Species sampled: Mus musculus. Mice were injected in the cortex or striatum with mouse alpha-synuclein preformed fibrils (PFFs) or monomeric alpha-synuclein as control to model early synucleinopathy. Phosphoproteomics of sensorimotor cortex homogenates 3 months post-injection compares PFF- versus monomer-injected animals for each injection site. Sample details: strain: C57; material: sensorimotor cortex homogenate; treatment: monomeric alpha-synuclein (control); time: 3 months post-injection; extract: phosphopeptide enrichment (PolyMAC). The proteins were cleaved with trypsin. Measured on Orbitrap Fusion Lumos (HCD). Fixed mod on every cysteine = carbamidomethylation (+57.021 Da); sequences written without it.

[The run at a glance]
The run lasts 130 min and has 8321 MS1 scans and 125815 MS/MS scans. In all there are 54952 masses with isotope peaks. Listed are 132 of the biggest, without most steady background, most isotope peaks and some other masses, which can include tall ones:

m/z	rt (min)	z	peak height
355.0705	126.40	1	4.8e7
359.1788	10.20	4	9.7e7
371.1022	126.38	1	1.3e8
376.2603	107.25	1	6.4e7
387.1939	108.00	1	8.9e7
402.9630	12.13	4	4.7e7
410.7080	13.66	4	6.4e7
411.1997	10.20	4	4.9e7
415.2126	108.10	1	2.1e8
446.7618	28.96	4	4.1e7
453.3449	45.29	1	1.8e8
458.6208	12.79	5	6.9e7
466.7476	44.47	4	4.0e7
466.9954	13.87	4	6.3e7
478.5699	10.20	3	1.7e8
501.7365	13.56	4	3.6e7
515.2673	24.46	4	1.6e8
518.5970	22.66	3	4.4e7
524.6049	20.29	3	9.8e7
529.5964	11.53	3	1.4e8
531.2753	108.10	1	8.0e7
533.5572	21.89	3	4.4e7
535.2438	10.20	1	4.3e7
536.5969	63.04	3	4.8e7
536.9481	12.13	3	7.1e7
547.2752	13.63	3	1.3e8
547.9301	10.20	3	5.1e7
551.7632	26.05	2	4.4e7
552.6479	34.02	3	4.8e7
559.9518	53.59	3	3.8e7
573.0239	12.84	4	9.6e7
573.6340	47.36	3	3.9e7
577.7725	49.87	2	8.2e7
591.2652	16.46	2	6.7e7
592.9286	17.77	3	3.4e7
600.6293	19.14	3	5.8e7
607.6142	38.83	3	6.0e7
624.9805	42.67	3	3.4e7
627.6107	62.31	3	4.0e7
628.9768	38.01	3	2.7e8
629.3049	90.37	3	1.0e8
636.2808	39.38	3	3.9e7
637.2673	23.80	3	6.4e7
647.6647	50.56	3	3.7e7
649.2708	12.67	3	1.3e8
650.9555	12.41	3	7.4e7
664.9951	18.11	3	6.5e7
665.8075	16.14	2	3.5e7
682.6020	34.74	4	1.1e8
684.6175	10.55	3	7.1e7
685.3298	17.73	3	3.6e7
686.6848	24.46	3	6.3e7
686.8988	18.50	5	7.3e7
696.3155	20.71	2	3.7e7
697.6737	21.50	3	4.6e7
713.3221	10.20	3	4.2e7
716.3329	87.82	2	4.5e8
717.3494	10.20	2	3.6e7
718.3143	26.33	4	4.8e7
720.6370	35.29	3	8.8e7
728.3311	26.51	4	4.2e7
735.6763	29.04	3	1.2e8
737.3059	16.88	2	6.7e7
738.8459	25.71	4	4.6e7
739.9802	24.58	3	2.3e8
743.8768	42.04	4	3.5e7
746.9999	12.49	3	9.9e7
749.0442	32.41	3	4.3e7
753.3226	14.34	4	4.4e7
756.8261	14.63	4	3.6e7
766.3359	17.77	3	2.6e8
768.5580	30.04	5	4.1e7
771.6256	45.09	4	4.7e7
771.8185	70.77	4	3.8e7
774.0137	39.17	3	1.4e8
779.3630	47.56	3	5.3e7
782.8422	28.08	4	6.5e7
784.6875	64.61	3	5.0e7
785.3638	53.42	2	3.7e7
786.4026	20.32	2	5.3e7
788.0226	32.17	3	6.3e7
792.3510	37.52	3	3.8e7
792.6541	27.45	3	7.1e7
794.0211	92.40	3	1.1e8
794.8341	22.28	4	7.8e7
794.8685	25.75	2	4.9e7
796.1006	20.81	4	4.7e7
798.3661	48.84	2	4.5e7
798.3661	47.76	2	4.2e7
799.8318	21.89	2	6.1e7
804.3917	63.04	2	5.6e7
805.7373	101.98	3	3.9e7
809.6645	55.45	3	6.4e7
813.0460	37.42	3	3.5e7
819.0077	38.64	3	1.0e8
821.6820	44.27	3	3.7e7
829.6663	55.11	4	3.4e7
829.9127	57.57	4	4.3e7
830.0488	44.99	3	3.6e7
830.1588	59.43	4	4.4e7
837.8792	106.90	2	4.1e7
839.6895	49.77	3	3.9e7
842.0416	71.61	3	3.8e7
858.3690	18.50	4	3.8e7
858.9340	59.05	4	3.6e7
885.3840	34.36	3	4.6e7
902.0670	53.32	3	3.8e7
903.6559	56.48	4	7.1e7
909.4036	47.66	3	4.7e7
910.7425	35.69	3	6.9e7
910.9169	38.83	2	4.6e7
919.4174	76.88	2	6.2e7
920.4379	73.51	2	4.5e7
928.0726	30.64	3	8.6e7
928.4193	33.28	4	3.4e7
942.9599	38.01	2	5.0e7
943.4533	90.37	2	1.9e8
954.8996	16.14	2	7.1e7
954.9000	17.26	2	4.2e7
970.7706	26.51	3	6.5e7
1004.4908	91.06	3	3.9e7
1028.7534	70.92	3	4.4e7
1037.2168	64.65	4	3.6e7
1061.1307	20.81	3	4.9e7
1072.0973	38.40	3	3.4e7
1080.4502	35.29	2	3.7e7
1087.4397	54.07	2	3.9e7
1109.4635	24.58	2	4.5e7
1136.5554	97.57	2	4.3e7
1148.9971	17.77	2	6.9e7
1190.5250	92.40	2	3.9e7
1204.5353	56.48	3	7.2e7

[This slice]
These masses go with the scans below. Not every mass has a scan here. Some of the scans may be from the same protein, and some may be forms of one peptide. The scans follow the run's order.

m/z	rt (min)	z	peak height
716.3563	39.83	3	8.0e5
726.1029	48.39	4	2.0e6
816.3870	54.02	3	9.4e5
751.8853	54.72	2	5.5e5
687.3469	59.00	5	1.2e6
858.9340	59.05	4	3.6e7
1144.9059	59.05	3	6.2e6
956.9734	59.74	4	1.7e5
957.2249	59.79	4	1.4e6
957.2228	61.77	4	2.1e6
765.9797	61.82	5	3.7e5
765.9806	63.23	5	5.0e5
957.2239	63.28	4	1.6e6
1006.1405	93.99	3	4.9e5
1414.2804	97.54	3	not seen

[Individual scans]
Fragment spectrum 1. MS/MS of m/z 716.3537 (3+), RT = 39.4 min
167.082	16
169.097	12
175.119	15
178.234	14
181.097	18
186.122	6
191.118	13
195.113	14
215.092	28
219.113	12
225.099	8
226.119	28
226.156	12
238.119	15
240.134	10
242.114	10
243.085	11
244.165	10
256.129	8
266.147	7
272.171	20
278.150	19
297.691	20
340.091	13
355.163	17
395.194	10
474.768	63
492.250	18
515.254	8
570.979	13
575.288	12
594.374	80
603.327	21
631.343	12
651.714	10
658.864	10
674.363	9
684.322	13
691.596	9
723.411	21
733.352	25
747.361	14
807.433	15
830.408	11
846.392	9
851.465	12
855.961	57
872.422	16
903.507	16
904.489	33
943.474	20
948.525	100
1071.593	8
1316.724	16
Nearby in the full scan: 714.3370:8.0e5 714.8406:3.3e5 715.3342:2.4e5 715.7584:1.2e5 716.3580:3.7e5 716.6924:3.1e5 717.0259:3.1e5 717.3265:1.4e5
Candidate: S[Phospho]ATPPPAEPASLPQEPPKPR
Match confidence: uncertain, 55%
Competing matches: SAT[Phospho]PPPAEPASLPQEPPKPR - outside chance, 30%
Source protein: Ras GTPase-activating protein-binding protein 2 (G3bp2, Q3U931)
Ions assigned, taking the likeliest candidate: y1 175.119, y2 272.171, y5 594.374, y5^2+ 297.691, y6 723.411, y7 851.465, y8 948.525, y8^2+ 474.768, y12 1316.724, y12^2+ 658.864, y15^2+ 807.433, y16^2+ 855.961, y17^2+ 904.489, y17^3+ 603.327, b3 340.091, b3-H3PO4 242.114, b8-H3PO4 733.352, b9-H3PO4 830.408, internal PA 169.097, internal PP 195.113, internal PQ 226.119, internal PK 226.156, internal PAS-H2O 238.119, internal PAS 256.129, internal PPA 266.147, internal PQE 355.163, internal PPAE 395.194

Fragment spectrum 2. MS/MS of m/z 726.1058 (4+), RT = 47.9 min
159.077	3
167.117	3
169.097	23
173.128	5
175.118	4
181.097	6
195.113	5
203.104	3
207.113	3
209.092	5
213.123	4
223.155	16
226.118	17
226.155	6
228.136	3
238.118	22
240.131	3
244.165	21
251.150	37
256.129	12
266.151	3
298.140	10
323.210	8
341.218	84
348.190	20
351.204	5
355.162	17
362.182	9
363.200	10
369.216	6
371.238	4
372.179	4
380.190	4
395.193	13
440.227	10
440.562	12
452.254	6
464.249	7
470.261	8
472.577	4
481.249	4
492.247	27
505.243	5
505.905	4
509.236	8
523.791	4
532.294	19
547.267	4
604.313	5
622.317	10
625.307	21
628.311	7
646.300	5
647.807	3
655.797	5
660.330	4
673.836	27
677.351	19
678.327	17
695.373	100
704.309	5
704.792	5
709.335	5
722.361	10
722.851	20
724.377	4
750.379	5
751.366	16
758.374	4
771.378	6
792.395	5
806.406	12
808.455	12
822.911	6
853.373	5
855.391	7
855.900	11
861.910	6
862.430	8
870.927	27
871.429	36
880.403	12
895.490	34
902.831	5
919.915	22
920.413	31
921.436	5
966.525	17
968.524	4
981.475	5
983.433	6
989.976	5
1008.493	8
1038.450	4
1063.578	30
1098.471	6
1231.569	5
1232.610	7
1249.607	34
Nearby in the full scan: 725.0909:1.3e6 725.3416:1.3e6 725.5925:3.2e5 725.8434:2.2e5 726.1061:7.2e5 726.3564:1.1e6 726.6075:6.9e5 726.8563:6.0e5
Candidate: HLEELEEKSAT[Phospho]PPPAEPASLPQEPPK
Match confidence: favoured, 65%
Competing matches: HLEELEEKS[Phospho]ATPPPAEPASLPQEPPK - outside chance, 30%
Source protein: Ras GTPase-activating protein-binding protein 2 (G3bp2, Q3U931)
Ions assigned, taking the likeliest candidate: y2 244.165, y3 341.218, y4 470.261, y6 695.373, y6^2+ 348.190, y7 808.455, y8 895.490, y9 966.525, y10 1063.578, y10^2+ 532.294, b2 251.150, b3 380.190, b4 509.236, b5 622.317, b6 751.366, b7 880.403, b8 1008.493, b15^2+ 855.391, b16^2+ 919.915, y2-H2O 226.155, y3-H2O 323.210, y4-H2O 452.254, b3-H2O 362.182, b5-H2O 604.313, b11-H3PO4 1249.607, b11-H3PO4^2+ 625.307, b12-H3PO4^2+ 673.836, b13-H3PO4^2+ 722.361, b15-H3PO4^2+ 806.406, b16-H3PO4^2+ 870.927, a2 223.155, internal SA 159.077, internal PP-CO 167.117, internal PA 169.097, internal PP 195.113, internal PQ 226.118, internal PAS-H2O 238.118, internal PAS 256.129, internal PPA 266.151, internal PAE 298.140, internal PQE 355.162, internal PASL 369.216, internal LEE 372.179, internal PPAE 395.193, internal PPPAE 492.247, b15^2+ iso1 855.900, b16-H3PO4^2+ iso1 871.429, b16^2+ iso1 920.413

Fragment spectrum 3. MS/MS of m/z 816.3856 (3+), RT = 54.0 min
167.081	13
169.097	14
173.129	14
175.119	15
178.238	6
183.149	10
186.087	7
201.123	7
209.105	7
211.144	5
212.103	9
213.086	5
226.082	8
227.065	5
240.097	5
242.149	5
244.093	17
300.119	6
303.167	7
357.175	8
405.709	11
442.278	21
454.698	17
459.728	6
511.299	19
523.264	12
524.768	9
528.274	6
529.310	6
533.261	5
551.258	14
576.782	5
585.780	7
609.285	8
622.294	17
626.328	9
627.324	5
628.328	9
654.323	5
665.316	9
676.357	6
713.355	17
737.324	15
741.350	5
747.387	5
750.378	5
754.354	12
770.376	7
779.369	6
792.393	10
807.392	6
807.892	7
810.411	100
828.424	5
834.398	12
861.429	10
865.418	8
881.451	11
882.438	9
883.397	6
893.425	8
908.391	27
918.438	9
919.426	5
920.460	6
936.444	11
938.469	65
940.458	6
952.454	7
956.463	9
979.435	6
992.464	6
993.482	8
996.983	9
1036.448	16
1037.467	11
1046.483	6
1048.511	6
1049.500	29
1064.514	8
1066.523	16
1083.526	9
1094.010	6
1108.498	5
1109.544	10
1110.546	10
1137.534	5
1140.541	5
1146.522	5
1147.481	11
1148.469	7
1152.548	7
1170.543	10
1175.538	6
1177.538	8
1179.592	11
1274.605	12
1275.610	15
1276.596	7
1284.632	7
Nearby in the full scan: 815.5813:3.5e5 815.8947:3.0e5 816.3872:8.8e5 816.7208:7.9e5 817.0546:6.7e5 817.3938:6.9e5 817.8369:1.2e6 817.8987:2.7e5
Candidate: LGDQHADKAFSIQGAPSDS[Phospho]GPLR
Match confidence: probable, 95%
Competing matches: n/a
Source protein: Amphiphysin (Amph, Q7TQF7)
Ions assigned: y1 175.119, y4 442.278, y8 908.391, y8^2+ 454.698, y9 979.435, y10 1036.448, b5 551.258, b6 622.294, b7 737.324, b8 865.418, b10 1083.526, b11 1170.543, b11^2+ 585.780, b15^2+ 770.376, y5-H3PO4 511.299, y6-H3PO4 626.328, y7-H3PO4 713.355, y8-H3PO4 810.411, y8-H3PO4^2+ 405.709, y9-H3PO4 881.451, y10-H3PO4 938.469, y11-H3PO4 1066.523, y11-NH3 1147.481, b9-H2O 918.438, b9-NH3 919.426, b9-H2O^2+ 459.728, b10-H2O^2+ 533.261, b11-H2O 1152.548, b11-H2O^2+ 576.782, a5 523.264, internal AP 169.097, internal SI-CO 173.129, internal PL-CO 183.149, internal QG 186.087, internal SI 201.123, internal HA 209.105, internal PL 211.144, internal IQ 242.149, internal PSD 300.119
Likely also present: QDLPNAMNAAEITDK (2+), giving b2 244.093, b3 357.175, y6 676.357, y7 747.387, y8 861.429, y12 1274.605

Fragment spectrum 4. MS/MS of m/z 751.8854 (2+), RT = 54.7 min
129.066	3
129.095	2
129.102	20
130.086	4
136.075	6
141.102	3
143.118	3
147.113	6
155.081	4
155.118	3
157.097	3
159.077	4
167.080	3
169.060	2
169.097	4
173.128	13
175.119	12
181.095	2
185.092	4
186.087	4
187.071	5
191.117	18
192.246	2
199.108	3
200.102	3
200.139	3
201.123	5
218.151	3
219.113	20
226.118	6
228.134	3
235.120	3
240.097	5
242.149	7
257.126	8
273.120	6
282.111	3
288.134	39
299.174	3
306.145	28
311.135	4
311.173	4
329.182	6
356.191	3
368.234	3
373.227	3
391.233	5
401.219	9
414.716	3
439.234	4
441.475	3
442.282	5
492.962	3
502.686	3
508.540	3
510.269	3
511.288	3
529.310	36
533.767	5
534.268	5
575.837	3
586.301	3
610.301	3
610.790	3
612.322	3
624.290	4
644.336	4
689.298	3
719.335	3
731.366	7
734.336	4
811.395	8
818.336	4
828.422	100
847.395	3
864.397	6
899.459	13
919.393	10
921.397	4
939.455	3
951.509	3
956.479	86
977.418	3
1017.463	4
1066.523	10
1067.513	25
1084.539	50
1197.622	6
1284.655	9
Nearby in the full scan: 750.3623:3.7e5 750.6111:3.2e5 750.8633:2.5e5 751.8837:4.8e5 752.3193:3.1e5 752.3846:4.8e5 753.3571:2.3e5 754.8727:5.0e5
Candidate: AFSIQGAPSDSGPLR
Match confidence: secure, 99%
Competing matches: n/a
Source protein: Amphiphysin (Amph, Q7TQF7)
Ions assigned: y1 175.119, y4 442.282, y5 529.310, y6 644.336, y7 731.366, y8 828.422, y8^2+ 414.716, y9 899.459, y10 956.479, y11 1084.539, y12 1197.622, y13 1284.655, b2 219.113, b3 306.145, y8-NH3 811.395, y10-NH3 939.455, y11-H2O 1066.523, y11-NH3 1067.513, y11-H2O^2+ 533.767, b3-H2O 288.134, b4-H2O 401.219, b6-H2O 586.301, a2 191.117, internal GA 129.066, internal AP-CO 141.102, internal GP 155.081, internal PS-CO 157.097, internal PS-H2O 167.080, internal AP 169.097, internal SI-CO 173.128, internal PS 185.092, internal QG 186.087, internal SI 201.123, internal GAP 226.118, internal IQ 242.149, internal QGA 257.126, internal IQG 299.174, internal SIQ-H2O 311.173, internal SIQ 329.182, y11-H2O^2+ iso1 534.268

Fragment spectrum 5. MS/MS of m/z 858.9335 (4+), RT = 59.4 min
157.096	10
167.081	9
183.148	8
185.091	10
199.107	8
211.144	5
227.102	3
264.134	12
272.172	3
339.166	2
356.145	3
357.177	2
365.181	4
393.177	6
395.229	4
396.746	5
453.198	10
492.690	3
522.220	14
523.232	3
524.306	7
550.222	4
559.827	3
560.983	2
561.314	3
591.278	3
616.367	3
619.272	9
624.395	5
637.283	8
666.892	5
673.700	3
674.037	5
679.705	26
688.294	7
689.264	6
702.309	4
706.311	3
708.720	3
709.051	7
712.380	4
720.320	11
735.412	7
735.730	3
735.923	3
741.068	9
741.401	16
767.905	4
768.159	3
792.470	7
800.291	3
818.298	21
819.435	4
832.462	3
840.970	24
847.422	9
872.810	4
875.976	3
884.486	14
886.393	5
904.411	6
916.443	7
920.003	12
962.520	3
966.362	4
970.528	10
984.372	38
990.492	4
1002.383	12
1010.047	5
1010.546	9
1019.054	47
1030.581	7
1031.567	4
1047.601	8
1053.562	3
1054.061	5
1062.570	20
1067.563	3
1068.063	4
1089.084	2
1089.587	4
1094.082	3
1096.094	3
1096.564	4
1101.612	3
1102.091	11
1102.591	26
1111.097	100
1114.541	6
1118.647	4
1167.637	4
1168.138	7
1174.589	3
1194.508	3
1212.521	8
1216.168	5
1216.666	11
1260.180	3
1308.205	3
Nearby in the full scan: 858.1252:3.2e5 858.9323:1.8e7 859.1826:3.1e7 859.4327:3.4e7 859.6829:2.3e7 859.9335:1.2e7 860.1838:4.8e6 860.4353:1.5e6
Candidate: TPS[Phospho]PPEEPSPLPSPTASPNHTLAPASPAPVRPR
Match confidence: probable, 90%
Competing matches: n/a
Source protein: Amphiphysin (Amph, Q7TQF7)
Ions assigned: y2 272.172, y5 624.395, y7^2+ 396.746, y10 1047.601, y10^2+ 524.306, y11 1118.647, y11^2+ 559.827, y12^2+ 616.367, y13^2+ 666.892, y16^2+ 840.970, y16^3+ 560.983, y17^2+ 884.486, y18^2+ 920.003, y19^2+ 970.528, y20^2+ 1019.054, y20^3+ 679.705, y21^2+ 1062.570, y21^3+ 708.720, y22^2+ 1111.097, y22^3+ 741.068, y23^2+ 1167.637, y24^2+ 1216.168, y26^2+ 1308.205, b2 199.107, b7 818.298, b9 1002.383, b11 1212.521, y10-NH3 1030.581, y11-NH3 1101.612, y16-NH3^2+ 832.462, y17-NH3^2+ 875.976, y20-H2O^2+ 1010.047, y20-NH3^2+ 1010.546, y21-H2O^2+ 1053.562, y21-NH3^2+ 1054.061, y22-H2O^2+ 1102.091, y22-NH3^2+ 1102.591, b4-H3PO4 365.181, b6-H3PO4 591.278, b7-H3PO4 720.320, b7-H2O 800.291, b9-H3PO4 904.411, b9-H2O 984.372, b11-H3PO4 1114.541, b11-H2O 1194.508, internal PS-CO 157.096, internal PS-H2O 167.081, internal PL-CO 183.148, internal PS 185.091, internal PL 211.144, internal PE 227.102, internal PEE 356.145, internal SPTA 357.177, internal PSPL 395.229, internal PPEE 453.198, internal PPEEPS 637.283, y16^3+ iso1 561.314, y21^3+ iso1 709.051, y22^3+ iso1 741.401, y23^2+ iso1 1168.138, y24^2+ iso1 1216.666

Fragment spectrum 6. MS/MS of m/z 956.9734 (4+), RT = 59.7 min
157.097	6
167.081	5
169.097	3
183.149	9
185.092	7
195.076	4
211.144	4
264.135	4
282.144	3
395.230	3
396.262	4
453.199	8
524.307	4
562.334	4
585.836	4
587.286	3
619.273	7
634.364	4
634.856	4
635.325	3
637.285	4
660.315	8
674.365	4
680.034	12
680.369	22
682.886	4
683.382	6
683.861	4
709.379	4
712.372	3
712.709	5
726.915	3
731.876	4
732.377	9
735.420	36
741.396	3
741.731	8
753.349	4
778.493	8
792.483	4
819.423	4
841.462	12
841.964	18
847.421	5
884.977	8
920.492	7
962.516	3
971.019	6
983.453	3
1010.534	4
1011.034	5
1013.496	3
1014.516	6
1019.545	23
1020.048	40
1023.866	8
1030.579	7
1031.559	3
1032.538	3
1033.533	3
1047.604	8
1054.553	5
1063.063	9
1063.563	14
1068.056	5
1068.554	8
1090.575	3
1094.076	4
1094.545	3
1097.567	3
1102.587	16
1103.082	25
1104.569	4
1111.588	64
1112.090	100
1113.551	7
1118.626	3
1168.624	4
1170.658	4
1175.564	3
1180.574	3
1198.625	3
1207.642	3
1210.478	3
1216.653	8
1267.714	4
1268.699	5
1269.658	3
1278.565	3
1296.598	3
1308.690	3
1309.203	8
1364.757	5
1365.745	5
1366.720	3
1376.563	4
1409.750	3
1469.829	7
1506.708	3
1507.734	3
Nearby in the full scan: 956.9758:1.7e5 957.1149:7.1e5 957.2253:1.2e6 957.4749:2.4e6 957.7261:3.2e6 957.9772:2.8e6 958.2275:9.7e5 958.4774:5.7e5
Against scan 5, this peptide measures about 392.16 Da heavier. Shared peaks include scan 5's y10 and y10^2+. Shifted by that mass: that scan's b7 to 1210.478 (b10 here).
Candidate: IAKT[Phospho]PS[Phospho]PPEEPSPLPSPTASPNHTLAPASPAPVRPR
Match confidence: uncertain, 50%
Competing matches: IAKT[Phospho]PSPPEEPSPLPSPTAS[Phospho]PNHTLAPASPAPVRPR - outside chance, 10%; IAKT[Phospho]PSPPEEPS[Phospho]PLPSPTASPNHTLAPASPAPVRPR - outside chance, 10%; IAKT[Phospho]PSPPEEPSPLPS[Phospho]PTASPNHTLAPASPAPVRPR - outside chance, 5%
Source protein: Amphiphysin (Amph, Q7TQF7), if the peptide is right
Ions assigned, taking the likeliest candidate: y7 792.483, y10 1047.604, y10^2+ 524.307, y14 1469.829, y14^2+ 735.420, b10 1210.478, y10-NH3 1030.579, y20-NH3^2+ 1010.534, y22-NH3^2+ 1102.587, y24-NH3^2+ 1207.642, b4-H3PO4 396.262, b6-H3PO4 660.315, b9-H3PO4 983.453, b12-H2O 1376.563, y20-NH3^2+ iso1 1011.034, y22-NH3^2+ iso1 1103.082

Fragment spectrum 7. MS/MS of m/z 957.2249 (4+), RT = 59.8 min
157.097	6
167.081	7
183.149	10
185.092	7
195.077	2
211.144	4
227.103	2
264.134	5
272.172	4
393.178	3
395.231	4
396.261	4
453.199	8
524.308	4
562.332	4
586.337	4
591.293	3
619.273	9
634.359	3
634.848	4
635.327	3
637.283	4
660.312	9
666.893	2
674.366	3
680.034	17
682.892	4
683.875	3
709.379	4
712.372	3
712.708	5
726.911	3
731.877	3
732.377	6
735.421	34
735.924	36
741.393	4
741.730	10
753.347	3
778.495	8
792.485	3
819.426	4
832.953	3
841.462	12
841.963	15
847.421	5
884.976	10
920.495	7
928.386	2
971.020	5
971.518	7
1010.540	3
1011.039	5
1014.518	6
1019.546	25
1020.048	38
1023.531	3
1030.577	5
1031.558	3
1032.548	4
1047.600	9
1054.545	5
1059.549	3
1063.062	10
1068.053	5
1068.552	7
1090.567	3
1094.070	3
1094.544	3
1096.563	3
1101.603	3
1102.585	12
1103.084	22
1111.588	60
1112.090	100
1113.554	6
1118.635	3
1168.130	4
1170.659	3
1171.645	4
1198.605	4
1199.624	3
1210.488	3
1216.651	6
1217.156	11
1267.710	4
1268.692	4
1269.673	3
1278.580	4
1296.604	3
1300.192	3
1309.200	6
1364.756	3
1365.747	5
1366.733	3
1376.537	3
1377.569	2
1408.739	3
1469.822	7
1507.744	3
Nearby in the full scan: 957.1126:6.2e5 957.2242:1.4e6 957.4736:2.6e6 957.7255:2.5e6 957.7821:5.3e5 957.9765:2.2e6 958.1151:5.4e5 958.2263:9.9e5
Compared with scan 5, this peptide measures about 393.17 Da heavier. Recurring here: that scan's y2, y10, y10^2+, y11 and y13^2+.
Candidate: IAKT[Phospho]PSPPEEPSPLPS[Phospho]PTASPN[Deamidated]HTLAPASPAPVRPR
Match confidence: probable, 90%
Competing matches: n/a
Source protein: Amphiphysin (Amph, Q7TQF7)
Ions assigned: y2 272.172, y7 792.485, y10 1047.600, y10^2+ 524.308, y11 1118.635, y13^2+ 666.893, y14 1469.822, y14^2+ 735.421, y16^2+ 841.462, y17^2+ 884.976, y18^2+ 920.495, y19^2+ 971.020, y20^2+ 1019.546, y20^3+ 680.034, b5 591.293, y10-NH3 1030.577, y14-NH3^2+ 726.911, y16-NH3^2+ 832.953, y20-H2O^2+ 1010.540, y20-NH3^2+ 1011.039, y22-H3PO4^2+ 1102.585, b4-H3PO4 396.261, b6-H2O 660.312, internal PSPL 395.231, internal PPEE 453.199, internal PSPPEE 637.283, y14^2+ iso1 735.924, y16^2+ iso1 841.963, y19^2+ iso1 971.518, y20^2+ iso1 1020.048, y22-H3PO4^2+ iso1 1103.084

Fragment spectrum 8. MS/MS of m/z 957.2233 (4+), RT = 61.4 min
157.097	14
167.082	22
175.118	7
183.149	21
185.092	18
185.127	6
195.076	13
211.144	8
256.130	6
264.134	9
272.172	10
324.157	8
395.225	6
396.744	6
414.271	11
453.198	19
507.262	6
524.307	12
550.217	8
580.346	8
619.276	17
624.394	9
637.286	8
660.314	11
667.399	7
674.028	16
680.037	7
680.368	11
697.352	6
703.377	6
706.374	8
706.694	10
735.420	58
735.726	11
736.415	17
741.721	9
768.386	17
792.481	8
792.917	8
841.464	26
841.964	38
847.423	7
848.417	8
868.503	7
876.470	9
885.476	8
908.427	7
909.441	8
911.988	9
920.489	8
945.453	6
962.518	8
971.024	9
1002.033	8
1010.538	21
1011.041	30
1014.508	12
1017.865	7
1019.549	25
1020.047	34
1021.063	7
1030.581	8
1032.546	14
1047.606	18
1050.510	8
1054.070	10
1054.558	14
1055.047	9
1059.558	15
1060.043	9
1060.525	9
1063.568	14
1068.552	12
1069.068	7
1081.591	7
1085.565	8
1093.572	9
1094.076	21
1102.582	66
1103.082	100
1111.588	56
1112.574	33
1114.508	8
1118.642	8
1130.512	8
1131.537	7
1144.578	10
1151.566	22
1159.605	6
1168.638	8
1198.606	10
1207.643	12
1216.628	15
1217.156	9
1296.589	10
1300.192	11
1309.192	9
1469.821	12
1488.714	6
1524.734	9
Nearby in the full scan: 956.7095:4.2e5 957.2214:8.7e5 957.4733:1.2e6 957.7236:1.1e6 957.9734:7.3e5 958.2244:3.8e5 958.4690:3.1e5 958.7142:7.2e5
The same precursor as scan 7, but 2 min later. A modification may sit on another residue here, which would move the fragments between the two sites. Shared peaks include scan 7's y11, y14, y14^2+, y16^2+, y18^2+, y19^2+, y20^2+ and y20^3+.
Candidate: IAKTPS[Phospho]PPEEPSPLPS[Phospho]PTASPN[Deamidated]HTLAPASPAPVRPR
Match confidence: probable, 90%
Competing matches: n/a
Source protein: Amphiphysin (Amph, Q7TQF7)
Ions assigned: y1 175.118, y2 272.172, y5 624.394, y7 792.481, y7^2+ 396.744, y10 1047.606, y10^2+ 524.307, y11 1118.642, y14 1469.821, y14^2+ 735.420, y16^2+ 841.464, y18^2+ 920.489, y19^2+ 971.024, y20^2+ 1019.549, y20^3+ 680.037, y22^2+ 1151.566, b2 185.127, b4 414.271, b10 1130.512, b14 1524.734, y10-NH3 1030.581, y17-NH3^2+ 876.470, y18-NH3^2+ 911.988, y19-NH3^2+ 962.518, y20-H2O^2+ 1010.538, y20-NH3^2+ 1011.041, y21-H3PO4^2+ 1054.070, y22-H3PO4^2+ 1102.582, y24-H3PO4^2+ 1207.643, b6-H3PO4 580.346, b6-H2O 660.314, b10-H3PO4 1032.546, b12-H3PO4 1216.628, b12-H2O 1296.589, internal ASP 256.130, internal PPE 324.157, internal PPEE 453.198, internal PPEEPS 637.286, y20^3+ iso1 680.368, y16^2+ iso1 841.964, y20^2+ iso1 1020.047, y22-H3PO4^2+ iso1 1103.082

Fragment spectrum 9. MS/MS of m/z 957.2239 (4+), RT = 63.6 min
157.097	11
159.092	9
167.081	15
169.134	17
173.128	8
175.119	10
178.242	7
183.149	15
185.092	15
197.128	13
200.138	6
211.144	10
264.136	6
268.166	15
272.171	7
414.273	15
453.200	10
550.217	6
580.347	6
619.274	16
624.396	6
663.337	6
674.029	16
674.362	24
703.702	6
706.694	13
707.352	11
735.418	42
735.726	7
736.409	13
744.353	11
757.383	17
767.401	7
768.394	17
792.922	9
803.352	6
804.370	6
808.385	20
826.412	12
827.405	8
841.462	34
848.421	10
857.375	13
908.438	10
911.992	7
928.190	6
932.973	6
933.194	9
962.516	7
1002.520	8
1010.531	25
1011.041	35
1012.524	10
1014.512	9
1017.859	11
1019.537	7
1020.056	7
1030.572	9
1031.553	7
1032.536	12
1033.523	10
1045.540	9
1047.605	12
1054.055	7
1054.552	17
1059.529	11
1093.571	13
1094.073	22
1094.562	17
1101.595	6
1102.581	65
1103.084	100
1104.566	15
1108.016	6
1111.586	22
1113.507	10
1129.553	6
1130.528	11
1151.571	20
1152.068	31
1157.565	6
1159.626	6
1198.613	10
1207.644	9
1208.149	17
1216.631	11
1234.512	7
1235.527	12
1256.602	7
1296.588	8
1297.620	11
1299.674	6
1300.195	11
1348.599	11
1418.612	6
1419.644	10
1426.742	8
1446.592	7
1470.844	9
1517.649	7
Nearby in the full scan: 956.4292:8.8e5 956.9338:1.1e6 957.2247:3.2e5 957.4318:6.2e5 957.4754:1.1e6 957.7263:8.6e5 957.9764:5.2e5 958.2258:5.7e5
Same precursor as scan 8, but 2 min later. A modification may sit on another residue here, which would move the fragments between the two sites. The peaks in common include scan 8's b10, y1, y2, y5, y10, y14^2+, y16^2+ and y22^2+.
Candidate: IAKTPS[Phospho]PPEEPSPLPSPTAS[Phospho]PN[Deamidated]HTLAPASPAPVRPR
Match confidence: probable, 90%
Competing matches: n/a
Source protein: Amphiphysin (Amph, Q7TQF7)
Ions assigned: y1 175.119, y2 272.171, y5 624.396, y10 1047.605, y14^2+ 735.418, y16^2+ 841.462, y20^2+ 1059.529, y20^3+ 706.694, y22^2+ 1151.571, b4 414.273, b10 1130.528, y10-NH3 1030.572, y20-H3PO4^2+ 1010.531, y21-H3PO4^2+ 1054.055, y22-H3PO4^2+ 1102.581, y24-H3PO4^2+ 1207.644, b6-H3PO4 580.347, b10-H3PO4 1032.536, b12-H3PO4 1216.631, b12-H2O 1296.588, b14-H3PO4 1426.742, internal APV 268.166, internal PPEE 453.200, y20-H3PO4^2+ iso1 1011.041, y22-H3PO4^2+ iso1 1103.084, y22^2+ iso1 1152.068, y24-H3PO4^2+ iso1 1208.149

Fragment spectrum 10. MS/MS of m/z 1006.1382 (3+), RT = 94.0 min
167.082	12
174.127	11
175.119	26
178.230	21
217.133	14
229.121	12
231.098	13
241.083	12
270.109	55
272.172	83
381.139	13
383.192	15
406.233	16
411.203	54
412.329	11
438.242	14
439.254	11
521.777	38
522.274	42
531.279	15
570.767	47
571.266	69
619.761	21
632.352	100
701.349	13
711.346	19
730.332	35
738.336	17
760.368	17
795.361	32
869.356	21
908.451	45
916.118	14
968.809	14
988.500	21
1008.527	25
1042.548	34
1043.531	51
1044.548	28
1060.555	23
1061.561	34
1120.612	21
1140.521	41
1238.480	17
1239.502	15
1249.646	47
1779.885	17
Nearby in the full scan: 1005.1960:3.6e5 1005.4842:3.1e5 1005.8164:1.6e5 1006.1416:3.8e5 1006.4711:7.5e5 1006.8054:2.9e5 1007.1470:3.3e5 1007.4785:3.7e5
Candidate: GIKDDEHIVLEPGDLFPPFS[Phospho]PPPS[Phospho]PR
Match confidence: probable, 90%
Competing matches: n/a
Source protein: Transmembrane protein 94 (Tmem94, Q7TSH8)
Ions assigned: y1 175.119, y2 272.172, y6 730.332, y10 1238.480, y10^2+ 619.761, b7 795.361, b8 908.451, b10 1120.612, b11 1249.646, b19^2+ 1060.555, y4-H3PO4 438.242, y6-H3PO4 632.352, y10-H3PO4 1140.521, y10-H3PO4^2+ 570.767, internal DL 229.121, internal PGD 270.109, internal PGDL 383.192, internal VLEP 439.254

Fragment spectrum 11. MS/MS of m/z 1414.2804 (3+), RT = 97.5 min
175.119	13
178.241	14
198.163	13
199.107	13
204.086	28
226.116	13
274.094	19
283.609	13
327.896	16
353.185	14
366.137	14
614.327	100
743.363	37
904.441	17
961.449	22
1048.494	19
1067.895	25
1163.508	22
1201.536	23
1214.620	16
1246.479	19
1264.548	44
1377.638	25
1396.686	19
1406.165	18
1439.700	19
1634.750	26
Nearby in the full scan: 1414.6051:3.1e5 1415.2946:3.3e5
Candidate: DVAGAS[Phospho]WGNVSGEEEEEEDGPAVLVEQLTDSAM[Oxidation]EPTGPSR
Match confidence: uncertain, 40%
Competing matches: DVAGASWGNVS[Phospho]GEEEEEEDGPAVLVEQLTDSAM[Oxidation]EPTGPSR - outside chance, 20%
Source protein: Guanine nucleotide-binding protein-like 1 (Gnl1, P36916), if the peptide is right
Ions assigned, taking the likeliest candidate: y1 175.119, y6 614.327, y7 743.363, y9 961.449, y11 1163.508, y12 1264.548, y13 1377.638, y15 1634.750, internal PT 199.107, internal PTGP 353.185

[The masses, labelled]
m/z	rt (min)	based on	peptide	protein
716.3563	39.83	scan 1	S[Phospho]ATPPPAEPASLPQEPPKPR (site uncertain)	G3bp2
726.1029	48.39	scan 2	HLEELEEKSAT[Phospho]PPPAEPASLPQEPPK (site uncertain)	G3bp2
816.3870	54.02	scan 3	LGDQHADKAFSIQGAPSDS[Phospho]GPLR	Amph
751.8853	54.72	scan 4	AFSIQGAPSDSGPLR	Amph
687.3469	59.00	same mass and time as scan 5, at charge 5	TPS[Phospho]PPEEPSPLPSPTASPNHTLAPASPAPVRPR	Amph
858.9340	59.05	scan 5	TPS[Phospho]PPEEPSPLPSPTASPNHTLAPASPAPVRPR	Amph
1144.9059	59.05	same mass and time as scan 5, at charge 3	TPS[Phospho]PPEEPSPLPSPTASPNHTLAPASPAPVRPR	Amph
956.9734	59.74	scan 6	IAKT[Phospho]PS[Phospho]PPEEPSPLPSPTASPNHTLAPASPAPVRPR (uncertain)	Amph, if the peptide is right
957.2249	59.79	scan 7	IAKT[Phospho]PSPPEEPSPLPS[Phospho]PTASPN[Deamidated]HTLAPASPAPVRPR	Amph
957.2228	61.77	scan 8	IAKTPS[Phospho]PPEEPSPLPS[Phospho]PTASPN[Deamidated]HTLAPASPAPVRPR	Amph
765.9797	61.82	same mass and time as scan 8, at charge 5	IAKTPS[Phospho]PPEEPSPLPS[Phospho]PTASPN[Deamidated]HTLAPASPAPVRPR	Amph
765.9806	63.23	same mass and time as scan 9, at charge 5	IAKTPS[Phospho]PPEEPSPLPSPTAS[Phospho]PN[Deamidated]HTLAPASPAPVRPR	Amph
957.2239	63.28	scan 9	IAKTPS[Phospho]PPEEPSPLPSPTAS[Phospho]PN[Deamidated]HTLAPASPAPVRPR	Amph
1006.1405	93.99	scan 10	GIKDDEHIVLEPGDLFPPFS[Phospho]PPPS[Phospho]PR	Tmem94
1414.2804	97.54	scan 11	DVAGAS[Phospho]WGNVSGEEEEEEDGPAVLVEQLTDSAM[Oxidation]EPTGPSR (only a guess)	Gnl1, if the peptide is right

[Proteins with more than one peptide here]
- Scans 1 and 2: 2 peptides of Ras GTPase-activating protein-binding protein 2 (G3bp2, Q3U931). These scans cover residues 217-244 of its 448 residues.
- Scans 3, 4, 5, 7, 8 and 9: 4 peptides of Amphiphysin (Amph, Q7TQF7). These scans cover residues 234-292 of its 686 residues. Scan 6 may belong here too.